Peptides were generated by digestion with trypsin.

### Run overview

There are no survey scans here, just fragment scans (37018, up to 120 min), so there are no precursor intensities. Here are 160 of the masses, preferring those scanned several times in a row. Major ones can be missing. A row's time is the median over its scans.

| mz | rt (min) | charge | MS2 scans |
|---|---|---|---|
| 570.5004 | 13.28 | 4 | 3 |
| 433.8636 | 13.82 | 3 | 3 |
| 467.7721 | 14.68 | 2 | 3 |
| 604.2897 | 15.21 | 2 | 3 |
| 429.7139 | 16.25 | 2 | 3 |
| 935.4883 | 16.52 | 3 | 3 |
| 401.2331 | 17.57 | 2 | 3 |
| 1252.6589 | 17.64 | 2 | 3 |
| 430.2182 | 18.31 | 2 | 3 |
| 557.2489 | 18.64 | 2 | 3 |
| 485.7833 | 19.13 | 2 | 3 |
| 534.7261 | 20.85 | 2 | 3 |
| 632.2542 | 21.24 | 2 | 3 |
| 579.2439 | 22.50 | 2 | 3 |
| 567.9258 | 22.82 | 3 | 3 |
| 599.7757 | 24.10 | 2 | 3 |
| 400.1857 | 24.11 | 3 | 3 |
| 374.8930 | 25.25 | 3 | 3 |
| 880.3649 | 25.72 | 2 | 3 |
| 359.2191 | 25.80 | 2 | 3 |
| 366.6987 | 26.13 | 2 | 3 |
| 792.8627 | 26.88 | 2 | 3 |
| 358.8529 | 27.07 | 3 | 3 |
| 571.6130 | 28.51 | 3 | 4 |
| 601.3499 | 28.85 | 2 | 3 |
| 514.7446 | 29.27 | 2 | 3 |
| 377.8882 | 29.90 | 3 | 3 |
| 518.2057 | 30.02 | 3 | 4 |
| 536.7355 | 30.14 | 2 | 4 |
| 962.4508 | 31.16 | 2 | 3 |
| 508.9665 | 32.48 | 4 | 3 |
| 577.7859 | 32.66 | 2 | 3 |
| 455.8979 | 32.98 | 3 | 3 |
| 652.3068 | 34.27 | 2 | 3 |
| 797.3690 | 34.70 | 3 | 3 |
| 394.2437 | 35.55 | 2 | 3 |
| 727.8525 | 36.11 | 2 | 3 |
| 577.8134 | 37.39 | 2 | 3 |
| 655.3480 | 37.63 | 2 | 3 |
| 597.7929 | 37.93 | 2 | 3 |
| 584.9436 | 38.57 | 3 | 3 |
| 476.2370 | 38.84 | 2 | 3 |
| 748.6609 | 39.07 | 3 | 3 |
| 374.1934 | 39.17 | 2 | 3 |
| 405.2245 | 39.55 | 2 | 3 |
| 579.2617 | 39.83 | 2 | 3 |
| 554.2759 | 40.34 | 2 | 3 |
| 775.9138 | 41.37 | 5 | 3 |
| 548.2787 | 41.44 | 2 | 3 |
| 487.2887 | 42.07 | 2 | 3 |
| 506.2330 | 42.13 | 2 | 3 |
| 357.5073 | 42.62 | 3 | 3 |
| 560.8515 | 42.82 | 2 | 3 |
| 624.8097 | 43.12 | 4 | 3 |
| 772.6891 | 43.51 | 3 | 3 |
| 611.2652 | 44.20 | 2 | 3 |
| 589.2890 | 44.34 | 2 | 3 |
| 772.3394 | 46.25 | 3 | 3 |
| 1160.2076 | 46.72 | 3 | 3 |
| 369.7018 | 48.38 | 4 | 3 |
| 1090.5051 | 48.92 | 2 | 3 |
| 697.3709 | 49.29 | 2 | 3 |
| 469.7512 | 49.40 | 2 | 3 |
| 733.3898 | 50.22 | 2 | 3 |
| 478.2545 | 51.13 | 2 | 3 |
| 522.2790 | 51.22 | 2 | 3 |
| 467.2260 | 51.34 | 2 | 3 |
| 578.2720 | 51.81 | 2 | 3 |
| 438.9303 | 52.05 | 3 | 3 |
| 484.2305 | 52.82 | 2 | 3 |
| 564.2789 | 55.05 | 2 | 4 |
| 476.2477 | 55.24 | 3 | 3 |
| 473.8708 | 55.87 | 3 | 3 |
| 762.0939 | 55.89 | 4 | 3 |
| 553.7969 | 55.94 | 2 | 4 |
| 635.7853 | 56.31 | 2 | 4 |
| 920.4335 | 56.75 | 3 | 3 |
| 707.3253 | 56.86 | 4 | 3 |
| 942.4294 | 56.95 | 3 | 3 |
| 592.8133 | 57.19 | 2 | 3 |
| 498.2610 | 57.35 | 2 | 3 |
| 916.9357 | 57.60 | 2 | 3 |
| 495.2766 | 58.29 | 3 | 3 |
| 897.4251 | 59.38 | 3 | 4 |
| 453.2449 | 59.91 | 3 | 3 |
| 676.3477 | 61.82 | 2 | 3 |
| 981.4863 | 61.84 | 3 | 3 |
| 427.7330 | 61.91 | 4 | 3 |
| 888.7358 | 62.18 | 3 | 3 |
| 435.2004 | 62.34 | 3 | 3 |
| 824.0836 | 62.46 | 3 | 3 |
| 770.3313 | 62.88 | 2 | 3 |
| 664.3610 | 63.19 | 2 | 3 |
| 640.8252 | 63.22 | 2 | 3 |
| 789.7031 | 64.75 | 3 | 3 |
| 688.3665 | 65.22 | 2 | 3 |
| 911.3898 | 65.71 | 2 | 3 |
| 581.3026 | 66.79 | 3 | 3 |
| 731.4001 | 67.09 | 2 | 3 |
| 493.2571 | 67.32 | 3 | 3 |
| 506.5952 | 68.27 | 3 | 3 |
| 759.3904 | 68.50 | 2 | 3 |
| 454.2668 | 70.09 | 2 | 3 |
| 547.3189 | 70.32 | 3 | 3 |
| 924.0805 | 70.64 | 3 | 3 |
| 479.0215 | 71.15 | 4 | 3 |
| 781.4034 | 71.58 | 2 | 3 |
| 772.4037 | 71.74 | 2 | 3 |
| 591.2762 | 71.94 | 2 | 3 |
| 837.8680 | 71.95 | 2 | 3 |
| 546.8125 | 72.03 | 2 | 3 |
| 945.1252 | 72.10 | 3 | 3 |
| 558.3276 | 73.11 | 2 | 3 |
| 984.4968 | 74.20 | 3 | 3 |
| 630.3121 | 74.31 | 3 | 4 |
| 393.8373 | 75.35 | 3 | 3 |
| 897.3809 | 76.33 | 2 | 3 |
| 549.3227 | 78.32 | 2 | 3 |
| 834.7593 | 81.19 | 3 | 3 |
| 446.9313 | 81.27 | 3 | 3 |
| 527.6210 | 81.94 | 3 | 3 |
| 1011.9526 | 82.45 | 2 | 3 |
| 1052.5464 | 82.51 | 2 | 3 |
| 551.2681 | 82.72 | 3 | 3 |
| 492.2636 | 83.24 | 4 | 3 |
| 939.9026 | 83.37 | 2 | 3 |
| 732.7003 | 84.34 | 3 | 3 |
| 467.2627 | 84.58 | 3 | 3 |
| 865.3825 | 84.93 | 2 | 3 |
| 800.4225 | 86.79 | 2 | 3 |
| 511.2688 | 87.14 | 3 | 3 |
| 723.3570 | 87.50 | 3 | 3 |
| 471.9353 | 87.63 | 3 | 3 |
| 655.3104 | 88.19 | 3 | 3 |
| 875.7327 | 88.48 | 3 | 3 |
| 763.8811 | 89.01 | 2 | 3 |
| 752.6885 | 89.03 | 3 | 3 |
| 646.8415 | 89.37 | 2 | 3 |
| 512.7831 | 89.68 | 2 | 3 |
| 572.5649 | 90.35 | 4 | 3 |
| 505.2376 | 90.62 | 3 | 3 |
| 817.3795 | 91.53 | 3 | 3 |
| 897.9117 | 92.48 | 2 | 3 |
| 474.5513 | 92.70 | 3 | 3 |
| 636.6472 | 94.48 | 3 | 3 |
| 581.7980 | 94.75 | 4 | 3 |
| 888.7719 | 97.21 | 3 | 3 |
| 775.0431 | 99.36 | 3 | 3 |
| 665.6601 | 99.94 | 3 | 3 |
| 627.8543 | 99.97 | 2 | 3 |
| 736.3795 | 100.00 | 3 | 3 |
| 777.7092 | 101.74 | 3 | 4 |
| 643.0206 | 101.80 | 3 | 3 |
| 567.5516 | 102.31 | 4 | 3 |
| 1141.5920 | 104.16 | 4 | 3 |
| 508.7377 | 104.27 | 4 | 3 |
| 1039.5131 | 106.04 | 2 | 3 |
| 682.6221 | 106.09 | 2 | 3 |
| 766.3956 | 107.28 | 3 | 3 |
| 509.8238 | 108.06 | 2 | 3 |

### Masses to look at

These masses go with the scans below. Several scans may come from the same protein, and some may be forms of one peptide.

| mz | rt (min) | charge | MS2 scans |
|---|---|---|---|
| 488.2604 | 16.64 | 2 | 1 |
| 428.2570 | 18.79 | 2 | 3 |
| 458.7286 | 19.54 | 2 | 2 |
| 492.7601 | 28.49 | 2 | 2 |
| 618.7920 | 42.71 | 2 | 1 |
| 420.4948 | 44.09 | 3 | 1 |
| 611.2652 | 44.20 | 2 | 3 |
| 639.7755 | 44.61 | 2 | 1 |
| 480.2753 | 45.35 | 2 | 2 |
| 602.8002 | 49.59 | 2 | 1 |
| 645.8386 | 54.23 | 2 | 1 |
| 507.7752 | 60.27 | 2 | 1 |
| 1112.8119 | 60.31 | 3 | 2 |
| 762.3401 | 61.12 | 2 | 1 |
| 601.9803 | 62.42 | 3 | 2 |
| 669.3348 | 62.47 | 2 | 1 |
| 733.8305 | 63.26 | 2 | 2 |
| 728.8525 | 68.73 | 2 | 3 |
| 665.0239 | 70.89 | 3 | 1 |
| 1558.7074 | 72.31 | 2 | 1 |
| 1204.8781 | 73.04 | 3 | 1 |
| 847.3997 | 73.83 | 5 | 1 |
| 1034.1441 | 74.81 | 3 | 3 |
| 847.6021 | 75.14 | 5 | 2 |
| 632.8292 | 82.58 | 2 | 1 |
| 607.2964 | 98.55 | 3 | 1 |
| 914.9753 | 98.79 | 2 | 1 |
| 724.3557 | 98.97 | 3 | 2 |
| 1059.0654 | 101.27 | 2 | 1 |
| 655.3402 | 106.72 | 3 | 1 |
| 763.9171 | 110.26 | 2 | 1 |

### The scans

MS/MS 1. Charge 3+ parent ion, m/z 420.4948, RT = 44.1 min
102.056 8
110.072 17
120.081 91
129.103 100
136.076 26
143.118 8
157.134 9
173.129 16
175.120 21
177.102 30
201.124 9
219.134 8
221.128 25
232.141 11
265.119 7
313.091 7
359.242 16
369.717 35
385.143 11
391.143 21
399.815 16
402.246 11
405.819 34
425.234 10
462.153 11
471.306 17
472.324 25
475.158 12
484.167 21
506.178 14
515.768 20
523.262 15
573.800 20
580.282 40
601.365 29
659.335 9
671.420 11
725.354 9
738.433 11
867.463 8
Fragment assignments: imm(F) at 120.081; imm(Y) at 136.076; y1 at 175.120; a2 at 221.128; y2 at 232.141; y8++ at 506.178
Top candidate: TFYSC[+57.0215]TTEGR + a calcium ion in place of two protons (+37.947 Da) (site open) (40%); something unlisted (60%)

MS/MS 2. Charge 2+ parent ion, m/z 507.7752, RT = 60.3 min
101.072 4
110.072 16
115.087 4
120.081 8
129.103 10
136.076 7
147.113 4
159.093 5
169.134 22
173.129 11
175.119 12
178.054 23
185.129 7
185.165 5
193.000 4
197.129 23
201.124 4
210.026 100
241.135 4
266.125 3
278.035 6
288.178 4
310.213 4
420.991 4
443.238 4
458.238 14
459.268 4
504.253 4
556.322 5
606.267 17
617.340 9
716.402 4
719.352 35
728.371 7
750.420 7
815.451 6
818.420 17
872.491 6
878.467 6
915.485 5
Fragment assignments: a2 at 169.134; y1 at 175.119; b2 at 197.129; y4-H2O++ at 266.125; int. PVL at 310.213; y8++ at 458.238; y5 at 606.267; y6 at 719.352; y7 at 818.420
Top candidate: VPVLGC[+57.0215]VDR (99%)

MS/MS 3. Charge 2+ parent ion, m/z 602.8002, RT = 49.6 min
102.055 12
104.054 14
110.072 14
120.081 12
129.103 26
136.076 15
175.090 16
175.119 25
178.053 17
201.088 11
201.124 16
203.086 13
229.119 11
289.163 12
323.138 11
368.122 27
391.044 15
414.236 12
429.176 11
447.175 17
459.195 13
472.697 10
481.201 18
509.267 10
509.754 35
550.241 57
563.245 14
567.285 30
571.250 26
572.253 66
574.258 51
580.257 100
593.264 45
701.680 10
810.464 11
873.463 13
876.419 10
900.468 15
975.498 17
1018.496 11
Fragment assignments: imm(E) at 102.055; imm(M) at 104.054; y1-H2O at 129.103; a2 at 175.090; b2 at 203.086; y8 at 873.463
Top candidate: MAEAELVQEGK (60%); something unlisted (40%)

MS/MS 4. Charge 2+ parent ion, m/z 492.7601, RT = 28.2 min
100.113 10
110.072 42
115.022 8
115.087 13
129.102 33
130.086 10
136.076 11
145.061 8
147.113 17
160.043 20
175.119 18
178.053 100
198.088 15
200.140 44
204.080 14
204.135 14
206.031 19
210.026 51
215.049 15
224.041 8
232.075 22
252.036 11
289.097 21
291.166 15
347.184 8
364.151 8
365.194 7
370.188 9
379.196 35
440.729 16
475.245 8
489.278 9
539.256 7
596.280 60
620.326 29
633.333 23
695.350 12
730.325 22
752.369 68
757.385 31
Fragment assignments: imm(H) at 110.072; y1-H2O at 129.102; y1-NH3 at 130.086; y1 at 147.113; a2 at 200.140; y2 at 204.135; y3 at 291.166; b3-H2O at 347.184; b3 at 365.194; y7-H2O++ at 370.188; y7++ at 379.196; y6 at 620.326; y7 at 757.385
Top candidate: NLHSEISGK (99%)

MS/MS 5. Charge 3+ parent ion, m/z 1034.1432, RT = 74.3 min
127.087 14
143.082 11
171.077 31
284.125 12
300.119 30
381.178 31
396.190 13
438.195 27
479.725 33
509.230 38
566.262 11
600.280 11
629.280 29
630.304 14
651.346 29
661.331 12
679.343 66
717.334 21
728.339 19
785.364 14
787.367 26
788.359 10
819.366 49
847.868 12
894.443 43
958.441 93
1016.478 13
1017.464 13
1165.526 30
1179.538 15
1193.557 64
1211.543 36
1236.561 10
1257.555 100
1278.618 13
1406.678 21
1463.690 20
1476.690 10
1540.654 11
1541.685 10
Fragment assignments: int. P[+15.9949]G-CO at 143.082; int. P[+15.9949]G at 171.077; int. PGE at 284.125; int. GEP[+15.9949] at 300.119; int. P[+15.9949]GPP[+15.9949] at 381.178; int. P[+15.9949]GPQ at 396.190; y10++ at 479.725; int. P[+15.9949]GPQGF at 600.280; y13++ at 629.280; y6 at 630.304; a8 at 651.346; b8-H2O at 661.331; b8 at 679.343; y7 at 717.334; y17-CH4SO++ at 787.367; y17++ at 819.366; y18++ at 847.868; y10-CH4SO at 894.443; y10 at 958.441; y25-CH4SO++ at 1179.538; y13-CH4SO at 1193.557; y25++ at 1211.543; y13 at 1257.555; b14 at 1278.618; b15 at 1406.678; b16 at 1463.690; y16 at 1540.654
Top candidate: GLP[+15.9949]GPP[+15.9949]GAP[+15.9949]GPQGFQGPPGEP[+15.9949]GEP[+15.9949]GASGPM[+15.9949]GPR (35%); something unlisted (65%)

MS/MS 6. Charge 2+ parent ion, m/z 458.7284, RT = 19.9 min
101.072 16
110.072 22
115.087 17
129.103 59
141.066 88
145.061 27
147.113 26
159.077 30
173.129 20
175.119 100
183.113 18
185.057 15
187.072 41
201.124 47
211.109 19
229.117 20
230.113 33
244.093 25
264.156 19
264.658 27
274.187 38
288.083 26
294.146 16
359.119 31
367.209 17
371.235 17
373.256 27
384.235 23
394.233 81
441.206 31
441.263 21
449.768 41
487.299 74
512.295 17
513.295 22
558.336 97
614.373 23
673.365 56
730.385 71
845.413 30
Fragment assignments: a2 at 159.077; y1 at 175.119; b2 at 187.072; y2 at 274.187; b3 at 359.119; y3 at 373.256; y4 at 487.299; y5 at 558.336; y6 at 730.385; y7 at 845.413
Top candidate: ADD[+57.0215]ANVVR (35%); AD[+57.0215]DANVVR (30%); [+57.0215]-ADDANVVR (5%); something unlisted (30%)
These differ only in where the modification sits.

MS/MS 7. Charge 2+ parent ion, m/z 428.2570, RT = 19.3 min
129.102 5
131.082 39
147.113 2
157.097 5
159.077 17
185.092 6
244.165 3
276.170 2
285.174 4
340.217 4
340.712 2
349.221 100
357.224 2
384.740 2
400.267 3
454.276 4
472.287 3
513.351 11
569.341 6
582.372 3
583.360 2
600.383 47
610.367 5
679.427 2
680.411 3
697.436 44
Fragment assignments: y1-H2O at 129.102; a2 at 131.082; y1 at 147.113; int. PS-CO at 157.097; b2 at 159.077; int. PS at 185.092; y2 at 244.165; y6-H2O++ at 340.217; y6-NH3++ at 340.712; y6++ at 349.221; int. SLR at 357.224; y7++ at 384.740; y3 at 400.267; int. PSLR at 454.276; y4 at 513.351; y5-H2O at 582.372; y5-NH3 at 583.360; y5 at 600.383; y6-H2O at 679.427; y6-NH3 at 680.411; y6 at 697.436
Top candidate: SAPSLRPK (99%)

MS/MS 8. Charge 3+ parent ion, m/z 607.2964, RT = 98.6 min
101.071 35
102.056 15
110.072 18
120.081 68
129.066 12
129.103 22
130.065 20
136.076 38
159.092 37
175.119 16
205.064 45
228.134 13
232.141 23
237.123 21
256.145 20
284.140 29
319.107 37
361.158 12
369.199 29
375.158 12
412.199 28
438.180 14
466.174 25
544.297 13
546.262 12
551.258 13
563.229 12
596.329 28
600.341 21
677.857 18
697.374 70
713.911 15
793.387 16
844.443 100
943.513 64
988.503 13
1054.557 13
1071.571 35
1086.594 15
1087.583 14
Fragment assignments: imm(Q) at 101.071; imm(H) at 110.072; imm(F) at 120.081; imm(W) at 159.092; y1 at 175.119; b2 at 205.064; int. QV at 228.134; y2 at 232.141; int. PW-CO at 256.145; int. PW at 284.140; b3 at 319.107; y3 at 369.199; int. PWQ at 412.199; a4 at 438.180; b4 at 466.174; b5 at 563.229; y5 at 596.329; y11++ at 677.857; y6 at 697.374; y7 at 844.443; y8 at 943.513; y9 at 1071.571
Top candidate: M[+15.9949]GNFPWQVFTNIHGR (99%)

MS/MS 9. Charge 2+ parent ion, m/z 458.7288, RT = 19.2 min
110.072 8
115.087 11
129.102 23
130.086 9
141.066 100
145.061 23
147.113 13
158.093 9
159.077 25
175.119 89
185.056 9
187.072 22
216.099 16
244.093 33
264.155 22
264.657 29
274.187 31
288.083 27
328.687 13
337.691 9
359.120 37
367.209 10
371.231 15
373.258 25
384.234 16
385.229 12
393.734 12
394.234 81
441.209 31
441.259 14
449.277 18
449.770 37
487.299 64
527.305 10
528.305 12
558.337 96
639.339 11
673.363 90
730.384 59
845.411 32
Fragment assignments: y1-NH3 at 158.093; int. DA-CO at 159.077; y1 at 175.119; int. DA at 187.072; a2 at 216.099; b2 at 244.093; y2 at 274.187; int. D[+57.0215]D at 288.083; b3 at 359.120; y3 at 373.258; y4 at 487.299; y5 at 558.337; y6 at 673.363; y7 at 845.411
Top candidate: AD[+57.0215]DANVVR (35%); ADD[+57.0215]ANVVR (30%); [+57.0215]-ADDANVVR (10%); something unlisted (25%)
These differ only in where the modification sits.

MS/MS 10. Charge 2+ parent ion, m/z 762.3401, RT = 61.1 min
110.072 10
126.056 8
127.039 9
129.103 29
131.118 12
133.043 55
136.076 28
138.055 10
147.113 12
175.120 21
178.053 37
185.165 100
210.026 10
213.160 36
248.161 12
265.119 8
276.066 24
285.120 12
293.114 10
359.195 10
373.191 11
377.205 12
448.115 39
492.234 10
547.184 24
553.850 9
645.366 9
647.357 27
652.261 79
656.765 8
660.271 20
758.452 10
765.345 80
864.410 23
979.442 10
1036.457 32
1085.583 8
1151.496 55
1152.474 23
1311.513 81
Fragment assignments: y1-H2O at 129.103; imm(C(cam)) at 133.043; y1 at 147.113; a2 at 185.165; b2 at 213.160; y2 at 248.161; int. C[+57.0215]D at 276.066; y3-H2O at 359.195; b3 at 373.191; y3 at 377.205; int. C[+57.0215]DD[+57.0215] at 448.115; y4 at 492.234; int. C[+57.0215]DD[+57.0215]V at 547.184; y5 at 652.261; b5 at 660.271; y6 at 765.345; y7 at 864.410; y8 at 1036.457; y9 at 1151.496; y10 at 1311.513
Top candidate: VLC[+57.0215]DD[+57.0215]VIC[+57.0215]DETK (40%); VLC[+57.0215]D[+57.0215]DVIC[+57.0215]DETK (30%); something unlisted (30%)
These differ only in where the modification sits.

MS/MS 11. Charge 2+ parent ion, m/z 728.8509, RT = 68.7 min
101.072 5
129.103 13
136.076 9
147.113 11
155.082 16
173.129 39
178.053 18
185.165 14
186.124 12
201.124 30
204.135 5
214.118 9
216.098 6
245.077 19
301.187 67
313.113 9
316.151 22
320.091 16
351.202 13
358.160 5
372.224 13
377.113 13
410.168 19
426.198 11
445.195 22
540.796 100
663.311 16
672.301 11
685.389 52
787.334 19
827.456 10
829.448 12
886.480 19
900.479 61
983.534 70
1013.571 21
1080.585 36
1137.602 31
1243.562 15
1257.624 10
Fragment assignments: imm(Q) at 101.072; y1-H2O at 129.103; y1 at 147.113; int. GP at 155.082; y3 at 301.187; b4-CH4SO at 313.113; b3 at 320.091; int. PPGV at 351.202; b4 at 377.113; b5-CH4SO at 410.168; y11++ at 540.796; b8-CH4SO at 663.311; y9 at 886.480; y10 at 983.534; y11 at 1080.585; y12 at 1137.602
Top candidate: GDM[+15.9949]GPPGVPGFQGPK (98%)

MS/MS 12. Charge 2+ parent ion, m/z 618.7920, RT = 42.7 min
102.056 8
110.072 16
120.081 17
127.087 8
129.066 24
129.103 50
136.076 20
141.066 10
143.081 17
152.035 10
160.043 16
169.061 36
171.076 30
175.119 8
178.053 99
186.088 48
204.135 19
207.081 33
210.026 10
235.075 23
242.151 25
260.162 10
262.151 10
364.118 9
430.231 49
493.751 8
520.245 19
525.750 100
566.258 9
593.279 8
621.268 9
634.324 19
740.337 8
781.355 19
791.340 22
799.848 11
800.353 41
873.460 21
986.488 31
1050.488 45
Fragment assignments: none
Top candidate: no reliable match

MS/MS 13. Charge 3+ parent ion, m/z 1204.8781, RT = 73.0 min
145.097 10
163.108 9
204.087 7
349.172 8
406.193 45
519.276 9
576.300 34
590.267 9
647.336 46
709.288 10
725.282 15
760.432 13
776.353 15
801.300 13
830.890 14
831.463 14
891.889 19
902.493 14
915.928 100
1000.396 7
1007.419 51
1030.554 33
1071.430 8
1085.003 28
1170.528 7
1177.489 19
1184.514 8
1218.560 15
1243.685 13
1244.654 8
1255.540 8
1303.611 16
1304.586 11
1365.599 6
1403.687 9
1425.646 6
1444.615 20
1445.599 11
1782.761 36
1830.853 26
Fragment assignments: none
Top candidate: unknown

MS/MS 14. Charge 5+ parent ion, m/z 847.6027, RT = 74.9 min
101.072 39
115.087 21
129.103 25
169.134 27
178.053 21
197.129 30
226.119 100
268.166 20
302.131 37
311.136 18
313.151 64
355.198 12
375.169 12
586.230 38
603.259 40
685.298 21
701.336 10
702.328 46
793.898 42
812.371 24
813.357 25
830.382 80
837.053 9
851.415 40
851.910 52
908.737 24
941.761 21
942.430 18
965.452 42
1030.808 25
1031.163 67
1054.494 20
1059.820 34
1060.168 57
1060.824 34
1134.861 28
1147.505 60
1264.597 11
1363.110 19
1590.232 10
Fragment assignments: a1 at 101.072; int. PV-CO at 169.134; int. PV at 197.129; int. QP at 226.119; int. PVA at 268.166; b3-NH3 at 311.136; int. PQS at 313.151; int. SPVA at 355.198; int. QM[+15.9949]V at 375.169; b5-NH3 at 586.230; b5 at 603.259; b6-NH3 at 685.298; y10++ at 701.336; b6 at 702.328; y12++ at 793.898; b7-H2O at 812.371; b7-NH3 at 813.357; b7 at 830.382; y20+++ at 837.053; y13++ at 851.415; y13++ isotope at 851.910; y22+++ at 908.737; y23+++ at 941.761; y24+++ at 965.452; y26+++ at 1030.808; y27+++ at 1059.820; y29+++ at 1134.861; y18++ at 1147.505; y9 at 1264.597
Top candidate: QAQQM[+15.9949]VQPQSPVAVSQSKPGC[+57.0215]YDN[+0.9840]GKHYQINQQWER picked at isotope +2 (90%)

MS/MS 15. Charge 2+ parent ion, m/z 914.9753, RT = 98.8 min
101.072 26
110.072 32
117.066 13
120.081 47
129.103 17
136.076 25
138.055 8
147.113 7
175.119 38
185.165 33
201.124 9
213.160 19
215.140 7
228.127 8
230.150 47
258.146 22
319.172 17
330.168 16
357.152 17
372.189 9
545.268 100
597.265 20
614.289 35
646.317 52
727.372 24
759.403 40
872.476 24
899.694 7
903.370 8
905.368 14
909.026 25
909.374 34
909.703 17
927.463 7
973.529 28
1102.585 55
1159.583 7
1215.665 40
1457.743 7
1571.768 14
Fragment assignments: imm(Q) at 101.072; a1 at 117.066; y1 at 175.119; int. TL at 215.140; a2 at 230.150; b2 at 258.146; y3 at 319.172; int. NNQ at 357.152; b3 at 372.189; y5 at 545.268; b5-NH3 at 597.265; b5 at 614.289; y6 at 646.317; b6 at 727.372; y7 at 759.403; y8 at 872.476; y9 at 973.529; y10 at 1102.585; y11 at 1215.665; y13 at 1457.743
Top candidate: [+57.0215]-SLNNQIETLLTPEGSR (55%); something unlisted (45%)

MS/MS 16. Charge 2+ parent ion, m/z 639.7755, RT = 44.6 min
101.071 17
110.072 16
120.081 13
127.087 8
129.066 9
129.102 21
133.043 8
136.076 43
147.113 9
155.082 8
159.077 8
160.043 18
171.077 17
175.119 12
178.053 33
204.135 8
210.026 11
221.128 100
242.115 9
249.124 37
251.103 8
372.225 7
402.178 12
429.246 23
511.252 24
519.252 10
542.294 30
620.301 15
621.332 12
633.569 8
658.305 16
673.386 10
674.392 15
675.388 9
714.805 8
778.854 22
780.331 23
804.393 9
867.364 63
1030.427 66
Fragment assignments: imm(F) at 120.081; imm(C(cam)) at 133.043; imm(Y) at 136.076; y1 at 175.119; a2 at 221.128; b2 at 249.124; int. YS at 251.103; y4 at 519.252; y5 at 620.301; y6 at 780.331; y7 at 867.364; y8 at 1030.427
Top candidate: TFYSC[+57.0215]TTE[+57.0215]GR (70%); something unlisted (30%)

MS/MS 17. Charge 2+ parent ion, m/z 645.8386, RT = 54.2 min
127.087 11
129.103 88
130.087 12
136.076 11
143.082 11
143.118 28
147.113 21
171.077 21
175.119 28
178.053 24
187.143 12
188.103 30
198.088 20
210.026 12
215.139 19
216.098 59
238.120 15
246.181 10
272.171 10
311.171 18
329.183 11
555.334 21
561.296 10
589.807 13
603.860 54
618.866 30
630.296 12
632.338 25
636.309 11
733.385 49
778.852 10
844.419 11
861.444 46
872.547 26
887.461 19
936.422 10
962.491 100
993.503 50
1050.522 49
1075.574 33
Fragment assignments: y1 at 175.119; int. TL-CO at 187.143; a2 at 188.103; b2-H2O at 198.088; int. TL at 215.139; b2 at 216.098; b3-H2O at 311.171; b3 at 329.183; y5 at 632.338; y6 at 733.385; y7-NH3 at 844.419; y7 at 861.444; y8 at 962.491; y9 at 1075.574
Top candidate: NTLTQTTENLR (99%)

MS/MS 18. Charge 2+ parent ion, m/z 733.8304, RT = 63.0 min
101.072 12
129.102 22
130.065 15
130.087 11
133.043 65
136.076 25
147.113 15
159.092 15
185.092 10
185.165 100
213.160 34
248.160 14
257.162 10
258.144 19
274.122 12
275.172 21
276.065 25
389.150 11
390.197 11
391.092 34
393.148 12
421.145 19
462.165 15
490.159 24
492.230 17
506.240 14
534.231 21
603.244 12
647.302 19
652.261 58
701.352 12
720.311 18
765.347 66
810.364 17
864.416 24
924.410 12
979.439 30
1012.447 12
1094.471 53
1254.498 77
Fragment assignments: y1-H2O at 129.102; y1-NH3 at 130.087; imm(C(cam)) at 133.043; y1 at 147.113; a2 at 185.165; b2 at 213.160; y2 at 248.160; int. LC[+57.0215] at 274.122; int. C[+57.0215]D at 276.065; int. LC[+57.0215]D at 389.150; int. C[+57.0215]DD at 391.092; int. C[+57.0215]DDV at 490.159; y4 at 492.230; b5 at 603.244; y5 at 652.261; y6 at 765.347; y7 at 864.416; y8 at 979.439; y9 at 1094.471; y10 at 1254.498
Top candidate: VLC[+57.0215]DDVIC[+57.0215]DETK (99%)

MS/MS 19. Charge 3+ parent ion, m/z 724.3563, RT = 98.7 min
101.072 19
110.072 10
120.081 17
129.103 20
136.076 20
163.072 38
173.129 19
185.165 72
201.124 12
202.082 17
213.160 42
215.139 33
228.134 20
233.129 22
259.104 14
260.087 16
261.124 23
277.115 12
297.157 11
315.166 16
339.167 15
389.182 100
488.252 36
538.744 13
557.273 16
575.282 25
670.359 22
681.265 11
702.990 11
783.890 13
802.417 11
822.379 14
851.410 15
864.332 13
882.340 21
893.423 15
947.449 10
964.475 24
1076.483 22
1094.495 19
Fragment assignments: y1-H2O at 129.103; y4-NH3++ at 201.124; a2 at 215.139; b3-H2O at 339.167; y17++ at 851.410
Top candidate: EINLAPDSSSVVVSGLM[+15.9949]VATK + a calcium ion in place of two protons (+37.947 Da) (site open) (35%); something unlisted (65%)

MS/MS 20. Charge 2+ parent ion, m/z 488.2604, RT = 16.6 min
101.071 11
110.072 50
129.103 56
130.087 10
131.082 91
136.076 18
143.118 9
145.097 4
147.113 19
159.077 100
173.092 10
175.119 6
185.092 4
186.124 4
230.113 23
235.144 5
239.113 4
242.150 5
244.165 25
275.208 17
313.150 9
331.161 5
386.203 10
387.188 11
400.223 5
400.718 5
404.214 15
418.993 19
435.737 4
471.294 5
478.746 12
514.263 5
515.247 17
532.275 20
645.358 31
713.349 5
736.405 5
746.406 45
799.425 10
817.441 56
Fragment assignments: imm(Q) at 101.071; y1-H2O at 129.103; y1-NH3 at 130.087; a2 at 131.082; int. AT-CO at 145.097; y1 at 147.113; b2 at 159.077; int. AT at 173.092; b3 at 230.113; int. LQ at 242.150; b4-H2O at 313.150; b4 at 331.161; y3-H2O at 386.203; y3-NH3 at 387.188; y7-H2O++ at 400.223; y3 at 404.214; y8-H2O++ at 435.737; y4-H2O at 514.263; y4-NH3 at 515.247; y4 at 532.275; y5 at 645.358; y6 at 746.406; y7-H2O at 799.425; y7 at 817.441
Top candidate: SAATLQQEK (99%)

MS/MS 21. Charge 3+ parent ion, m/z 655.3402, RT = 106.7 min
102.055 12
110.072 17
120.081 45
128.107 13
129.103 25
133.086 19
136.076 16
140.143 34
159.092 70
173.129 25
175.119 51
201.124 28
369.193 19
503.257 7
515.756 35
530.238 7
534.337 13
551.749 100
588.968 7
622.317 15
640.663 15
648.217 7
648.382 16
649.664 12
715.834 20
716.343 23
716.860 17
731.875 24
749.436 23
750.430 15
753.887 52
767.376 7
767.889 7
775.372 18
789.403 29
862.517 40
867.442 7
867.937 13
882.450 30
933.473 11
Fragment assignments: imm(F) at 120.081; imm(W) at 159.092; a2 at 173.129; y1 at 175.119; b2 at 201.124; b3-H2O at 369.193; y4 at 534.337; y16+++ at 622.317; y5 at 648.382; precursor-NH3+++ at 649.664; y6 at 749.436; y13++ at 753.887; y14++ at 789.403; y7 at 862.517; y15++ at 882.450
Top candidate: VTWAPPPSIDLTNFLVR, carrying a potassium ion in place of a proton (+37.956 Da) at an undetermined site (90%)

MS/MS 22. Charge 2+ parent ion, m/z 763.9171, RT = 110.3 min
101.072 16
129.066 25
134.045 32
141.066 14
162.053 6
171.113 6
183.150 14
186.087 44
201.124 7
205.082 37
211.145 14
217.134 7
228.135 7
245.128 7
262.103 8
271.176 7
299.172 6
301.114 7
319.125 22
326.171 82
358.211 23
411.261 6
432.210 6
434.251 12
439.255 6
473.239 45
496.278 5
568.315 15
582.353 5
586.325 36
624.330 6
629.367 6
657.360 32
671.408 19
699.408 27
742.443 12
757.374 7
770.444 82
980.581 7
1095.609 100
Fragment assignments: int. GA-CO at 101.072; int. GA at 129.066; y1 at 134.045; int. IG at 171.113; a2 at 183.150; int. GGA at 186.087; y2 at 205.082; b2 at 211.145; int. PF-CO at 217.134; int. IGG at 228.135; int. PF at 245.128; y3 at 262.103; int. IGGA at 299.172; y4-H2O at 301.114; y4 at 319.125; int. PLD at 326.171; b3 at 358.211; y5 at 432.210; int. PLDI at 439.255; int. PFLD at 473.239; int. PLDIG at 496.278; b5-H2O at 568.315; b5 at 586.325; int. PFLDIA at 657.360; b6 at 699.408; y8 at 757.374; b7 at 770.444; b9 at 980.581; b10 at 1095.609
Top candidate: LPFLDIAPLDIGGAD (90%)

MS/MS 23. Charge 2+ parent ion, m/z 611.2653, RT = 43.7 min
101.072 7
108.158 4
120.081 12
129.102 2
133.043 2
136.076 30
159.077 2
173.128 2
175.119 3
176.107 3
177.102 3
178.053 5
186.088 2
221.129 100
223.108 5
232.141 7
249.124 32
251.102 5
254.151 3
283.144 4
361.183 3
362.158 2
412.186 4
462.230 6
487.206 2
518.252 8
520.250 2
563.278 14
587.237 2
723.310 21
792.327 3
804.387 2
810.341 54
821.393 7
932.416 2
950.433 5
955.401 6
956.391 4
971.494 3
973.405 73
Fragment assignments: imm(F) at 120.081; imm(C(cam)) at 133.043; imm(Y) at 136.076; y1 at 175.119; a2 at 221.129; int. YS-CO at 223.108; y2 at 232.141; b2 at 249.124; int. YS at 251.102; y3 at 361.183; y6++ at 362.158; b3 at 412.186; y4 at 462.230; y8++ at 487.206; y5 at 563.278; y6 at 723.310; y7-H2O at 792.327; y7 at 810.341; y8-H2O at 955.401; y8 at 973.405
Top candidate: TFYSC[+57.0215]TTEGR (99%)

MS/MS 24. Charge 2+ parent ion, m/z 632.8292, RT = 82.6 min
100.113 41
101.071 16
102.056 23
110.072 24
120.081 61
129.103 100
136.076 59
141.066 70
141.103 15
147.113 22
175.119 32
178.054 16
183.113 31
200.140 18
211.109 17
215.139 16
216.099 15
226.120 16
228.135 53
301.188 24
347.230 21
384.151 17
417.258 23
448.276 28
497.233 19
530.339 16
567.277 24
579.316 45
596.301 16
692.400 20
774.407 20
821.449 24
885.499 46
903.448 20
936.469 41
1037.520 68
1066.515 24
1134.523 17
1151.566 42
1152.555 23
Fragment assignments: imm(E) at 102.056; y1-H2O at 129.103; y1 at 147.113; a2 at 200.140; b2-NH3 at 211.109; b2 at 228.135; a3 at 301.188; y3 at 347.230; y4 at 448.276; y10-H2O++ at 567.277; y5 at 579.316; y6 at 692.400; y7 at 821.449; y8 at 936.469; y9 at 1037.520; y10-NH3 at 1134.523; y10 at 1151.566
Top candidate: INTDEIMTSLK (99%)

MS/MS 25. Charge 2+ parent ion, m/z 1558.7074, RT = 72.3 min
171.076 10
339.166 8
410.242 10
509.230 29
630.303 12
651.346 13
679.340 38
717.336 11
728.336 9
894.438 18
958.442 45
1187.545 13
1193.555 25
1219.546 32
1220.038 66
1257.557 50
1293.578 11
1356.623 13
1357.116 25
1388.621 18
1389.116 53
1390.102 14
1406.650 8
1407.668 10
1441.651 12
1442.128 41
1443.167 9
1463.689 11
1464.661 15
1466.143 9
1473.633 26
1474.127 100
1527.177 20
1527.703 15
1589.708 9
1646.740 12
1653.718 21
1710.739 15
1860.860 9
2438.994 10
Fragment assignments: int. P[+15.9949]PGA at 339.166; y6 at 630.303; a8 at 651.346; b8 at 679.340; y7 at 717.336; y10-CH4SO at 894.438; y10 at 958.442; y25-CH4SO++ at 1187.545; y13-CH4SO at 1193.555; y25++ at 1219.546; y25++ isotope at 1220.038; y13 at 1257.557; y29-CH4SO++ at 1356.623; y29-CH4SO++ isotope at 1357.116; y29++ at 1388.621; y29++ isotope at 1389.116; y31-CH4SO++ at 1441.651; b16 at 1463.689; y31-H2O++ at 1464.661; y31++ at 1473.633; y18-CH4SO at 1646.740; y17 at 1653.718; y18 at 1710.739
Top candidate: GLP[+15.9949]GP[+15.9949]PGAP[+15.9949]GPQGFQGPP[+15.9949]GEP[+15.9949]GEP[+15.9949]GASGPM[+15.9949]GPR (20%); GLP[+15.9949]GPP[+15.9949]GAP[+15.9949]GPQGFQGP[+15.9949]PGEP[+15.9949]GEP[+15.9949]GASGPM[+15.9949]GPR (15%); something unlisted (65%)
These differ only in where the modification sits.

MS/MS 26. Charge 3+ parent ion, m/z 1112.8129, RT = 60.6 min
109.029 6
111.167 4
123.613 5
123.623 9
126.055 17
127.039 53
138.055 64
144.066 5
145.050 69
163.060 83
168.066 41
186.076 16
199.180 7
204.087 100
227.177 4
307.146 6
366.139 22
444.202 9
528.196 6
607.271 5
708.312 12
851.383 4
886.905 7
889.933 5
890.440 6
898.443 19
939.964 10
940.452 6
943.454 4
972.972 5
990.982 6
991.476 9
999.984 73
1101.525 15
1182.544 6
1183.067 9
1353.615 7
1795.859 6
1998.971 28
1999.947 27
Fragment assignments: HexNAc fragment oxonium at 138.055; HexNAc fragment oxonium at 144.066; HexNAc-2H2O oxonium at 168.066; HexNAc-H2O oxonium at 186.076; a2 at 199.180; HexNAc oxonium at 204.087; b2 at 227.177; y2 at 307.146; HexHexNAc oxonium at 366.139; y3 at 444.202; Hex2HexNAc oxonium at 528.196; y4 at 607.271; y5 at 708.312; Y0++ at 898.443; Y1++ at 999.984; Y2++ at 1101.525; Y3++ at 1182.544; Y1 at 1998.971
Top candidate: LLANYASQN[+1540.5285]ITYHC[+57.0215]K (90%)

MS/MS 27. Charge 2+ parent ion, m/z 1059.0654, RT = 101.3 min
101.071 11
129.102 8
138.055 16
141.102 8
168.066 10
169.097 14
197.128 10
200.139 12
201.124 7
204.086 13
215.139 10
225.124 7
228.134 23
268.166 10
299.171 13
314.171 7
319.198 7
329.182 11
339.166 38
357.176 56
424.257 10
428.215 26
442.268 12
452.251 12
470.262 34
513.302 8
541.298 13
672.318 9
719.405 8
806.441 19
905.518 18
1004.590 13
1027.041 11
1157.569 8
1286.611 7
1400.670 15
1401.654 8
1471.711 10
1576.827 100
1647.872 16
Fragment assignments: y1-H2O at 129.102; int. AP-CO at 141.102; int. AP at 169.097; int. IN-CO at 200.139; a2 at 215.139; b2-H2O at 225.124; int. IN at 228.134; int. NLA at 299.171; y3 at 319.198; a3 at 329.182; b3-H2O at 339.166; b3 at 357.176; a4 at 442.268; b4-H2O at 452.251; b4 at 470.262; a5 at 513.302; b5 at 541.298; y7 at 719.405; y8 at 806.441; y9 at 905.518; y10 at 1004.590; y16 at 1576.827; y17 at 1647.872
Top candidate: EINLAPDSSSVVVSGLMVATK (90%)

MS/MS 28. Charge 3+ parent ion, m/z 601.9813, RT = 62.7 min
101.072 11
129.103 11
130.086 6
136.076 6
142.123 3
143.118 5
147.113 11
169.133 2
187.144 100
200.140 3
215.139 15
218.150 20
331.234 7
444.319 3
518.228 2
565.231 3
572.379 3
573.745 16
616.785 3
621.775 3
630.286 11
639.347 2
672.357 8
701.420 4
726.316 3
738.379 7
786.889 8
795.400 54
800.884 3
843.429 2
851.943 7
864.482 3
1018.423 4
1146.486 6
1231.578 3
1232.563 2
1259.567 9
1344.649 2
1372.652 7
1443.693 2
Fragment assignments: y1-H2O at 129.103; y1-NH3 at 130.086; y1 at 147.113; y2-H2O at 200.140; y2 at 218.150; y3 at 331.234; y4 at 444.319; y15-NH3++ at 843.429; y15++ at 851.943
Top candidate: TKFSSPVDM[+15.9949]LSILLAK with a calcium ion in place of two protons (+37.947 Da) (unlocalised) (25%); EIEELTKIC[+57.0215]DELIAK (10%); something unlisted (65%)
More than one sequence is compatible with the scan.

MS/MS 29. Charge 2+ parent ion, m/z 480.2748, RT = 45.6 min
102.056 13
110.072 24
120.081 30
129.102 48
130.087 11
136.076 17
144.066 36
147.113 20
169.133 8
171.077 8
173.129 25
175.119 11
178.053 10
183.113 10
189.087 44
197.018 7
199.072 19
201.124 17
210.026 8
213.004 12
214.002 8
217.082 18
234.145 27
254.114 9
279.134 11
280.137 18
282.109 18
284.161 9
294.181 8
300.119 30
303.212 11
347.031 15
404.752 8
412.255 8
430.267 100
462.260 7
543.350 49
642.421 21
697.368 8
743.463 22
Fragment assignments: y1-H2O at 129.102; y1-NH3 at 130.087; y1 at 147.113; int. TV-CO at 173.129; int. TV-H2O at 183.113; a2 at 189.087; b2-H2O at 199.072; int. TV at 201.124; b2 at 217.082; y2 at 234.145; int. PVS at 284.161; b3-H2O at 300.119; y4-H2O at 412.255; y4 at 430.267; y5 at 543.350; y6 at 642.421; y7 at 743.463
Top candidate: DTTVIPVSK (99%)

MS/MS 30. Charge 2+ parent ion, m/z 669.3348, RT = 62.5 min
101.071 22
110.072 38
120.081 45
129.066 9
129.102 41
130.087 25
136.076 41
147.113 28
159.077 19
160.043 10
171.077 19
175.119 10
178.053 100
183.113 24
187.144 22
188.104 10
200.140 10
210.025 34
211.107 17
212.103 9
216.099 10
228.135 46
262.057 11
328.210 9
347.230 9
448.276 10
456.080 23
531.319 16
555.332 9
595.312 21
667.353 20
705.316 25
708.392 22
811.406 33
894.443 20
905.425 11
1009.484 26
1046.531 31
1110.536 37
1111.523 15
Fragment assignments: y1-H2O at 129.102; y1-NH3 at 130.087; y1 at 147.113; a2 at 200.140; b2-NH3 at 211.107; b2 at 228.135; y3 at 347.230; y4 at 448.276; y5 at 595.312; y6 at 708.392; y8 at 1009.484; y9-CH4SO at 1046.531; y9 at 1110.536
Top candidate: INTD[+57.0215]EIM[+15.9949]TSLK (40%); INTDE[+57.0215]IM[+15.9949]TSLK (30%); something unlisted (30%)
These differ only in where the modification sits.

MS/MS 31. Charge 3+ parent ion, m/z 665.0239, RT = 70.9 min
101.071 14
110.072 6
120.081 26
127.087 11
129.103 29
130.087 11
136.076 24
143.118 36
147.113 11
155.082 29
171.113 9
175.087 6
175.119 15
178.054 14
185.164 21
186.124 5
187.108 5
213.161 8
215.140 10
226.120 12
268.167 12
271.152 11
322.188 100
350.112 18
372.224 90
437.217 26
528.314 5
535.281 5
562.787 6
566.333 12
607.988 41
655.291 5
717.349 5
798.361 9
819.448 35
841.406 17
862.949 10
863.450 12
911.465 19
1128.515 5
Fragment assignments: imm(Q) at 101.071; y1-H2O at 129.103; y1-NH3 at 130.087; a2 at 143.118; y1 at 147.113; b2 at 171.113; int. PGA at 226.120; b3 at 268.167; y4 at 372.224; y6 at 528.314; b6 at 566.333; y19+++ at 607.988; y18++ at 862.949; y18++ isotope at 863.450; y19++ at 911.465; y12 at 1128.515
Top candidate: GLPGLQGIKGDQGDQGVPGAK picked at isotope +1 (90%)

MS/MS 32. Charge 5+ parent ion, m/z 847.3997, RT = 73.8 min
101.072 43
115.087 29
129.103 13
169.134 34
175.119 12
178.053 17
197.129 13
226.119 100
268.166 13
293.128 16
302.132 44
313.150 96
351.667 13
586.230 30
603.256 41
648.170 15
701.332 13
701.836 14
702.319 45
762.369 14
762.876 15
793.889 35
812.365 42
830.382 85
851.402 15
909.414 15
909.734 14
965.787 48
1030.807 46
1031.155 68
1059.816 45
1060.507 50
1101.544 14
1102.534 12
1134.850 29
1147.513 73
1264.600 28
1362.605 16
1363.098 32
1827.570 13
Fragment assignments: a1 at 101.072; int. PV-CO at 169.134; y1 at 175.119; int. PV at 197.129; int. QP at 226.119; int. PVA at 268.166; int. PQS at 313.150; b5-NH3 at 586.230; b5 at 603.256; y10++ at 701.332; y10++ isotope at 701.836; b6 at 702.319; y12++ at 793.889; b7-H2O at 812.365; b7 at 830.382; y13++ at 851.402; b8-H2O at 909.414; y26+++ at 1030.807; y27+++ at 1059.816; y8 at 1101.544; y28+++ at 1102.534; y29+++ at 1134.850; y18++ at 1147.513; y9 at 1264.600; y22++ at 1362.605; y22++ isotope at 1363.098
Top candidate: QAQQM[+15.9949]VQPQSPVAVSQSKPGC[+57.0215]YDN[+0.9840]GKHYQINQQWER picked at isotope +1 (90%)

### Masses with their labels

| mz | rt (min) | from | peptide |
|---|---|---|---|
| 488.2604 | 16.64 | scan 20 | SAATLQQEK |
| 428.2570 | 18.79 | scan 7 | SAPSLRPK |
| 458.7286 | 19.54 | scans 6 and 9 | ADD[+57.0215]ANVVR (only a guess) |
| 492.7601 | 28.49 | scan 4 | NLHSEISGK |
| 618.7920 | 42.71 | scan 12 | unknown |
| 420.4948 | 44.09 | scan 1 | TFYSC[+57.0215]TTEGR with a calcium ion in place of two protons (+37.947 Da) (unlocalised) (only a guess) |
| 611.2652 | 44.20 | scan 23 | TFYSC[+57.0215]TTEGR |
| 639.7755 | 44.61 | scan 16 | TFYSC[+57.0215]TTE[+57.0215]GR (uncertain) |
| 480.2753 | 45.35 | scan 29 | DTTVIPVSK |
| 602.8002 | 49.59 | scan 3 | MAEAELVQEGK (uncertain) |
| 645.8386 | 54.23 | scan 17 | NTLTQTTENLR |
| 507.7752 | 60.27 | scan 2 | VPVLGC[+57.0215]VDR |
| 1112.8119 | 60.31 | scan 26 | LLANYASQN[+1540.5285]ITYHC[+57.0215]K |
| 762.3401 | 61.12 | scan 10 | VLC[+57.0215]DD[+57.0215]VIC[+57.0215]DETK (only a guess) |
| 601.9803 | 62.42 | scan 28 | TKFSSPVDM[+15.9949]LSILLAK with a calcium ion in place of two protons (+37.947 Da) (unlocalised) (only a guess) |
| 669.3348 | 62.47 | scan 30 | INTD[+57.0215]EIM[+15.9949]TSLK (only a guess) |
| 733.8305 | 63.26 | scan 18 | VLC[+57.0215]DDVIC[+57.0215]DETK |
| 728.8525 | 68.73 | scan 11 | GDM[+15.9949]GPPGVPGFQGPK |
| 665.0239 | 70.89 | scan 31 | GLPGLQGIKGDQGDQGVPGAK picked at isotope +1 |
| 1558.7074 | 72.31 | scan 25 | GLP[+15.9949]GP[+15.9949]PGAP[+15.9949]GPQGFQGPP[+15.9949]GEP[+15.9949]GEP[+15.9949]GASGPM[+15.9949]GPR (only a guess) |
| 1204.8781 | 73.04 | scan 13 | unknown |
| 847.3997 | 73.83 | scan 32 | QAQQM[+15.9949]VQPQSPVAVSQSKPGC[+57.0215]YDN[+0.9840]GKHYQINQQWER picked at isotope +1 |
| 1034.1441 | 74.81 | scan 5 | GLP[+15.9949]GPP[+15.9949]GAP[+15.9949]GPQGFQGPPGEP[+15.9949]GEP[+15.9949]GASGPM[+15.9949]GPR (only a guess) |
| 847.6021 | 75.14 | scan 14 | QAQQM[+15.9949]VQPQSPVAVSQSKPGC[+57.0215]YDN[+0.9840]GKHYQINQQWER picked at isotope +2 |
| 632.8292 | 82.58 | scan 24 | INTDEIMTSLK |
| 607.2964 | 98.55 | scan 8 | M[+15.9949]GNFPWQVFTNIHGR |
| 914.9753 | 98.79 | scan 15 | [+57.0215]-SLNNQIETLLTPEGSR (uncertain) |
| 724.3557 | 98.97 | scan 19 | EINLAPDSSSVVVSGLM[+15.9949]VATK and a calcium ion in place of two protons (+37.947 Da), position not fixed by the fragments (only a guess) |
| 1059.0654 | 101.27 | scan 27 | EINLAPDSSSVVVSGLMVATK |
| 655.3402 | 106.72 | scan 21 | VTWAPPPSIDLTNFLVR with a potassium ion in place of a proton (+37.956 Da); the site is not settled |
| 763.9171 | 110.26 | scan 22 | LPFLDIAPLDIGGAD |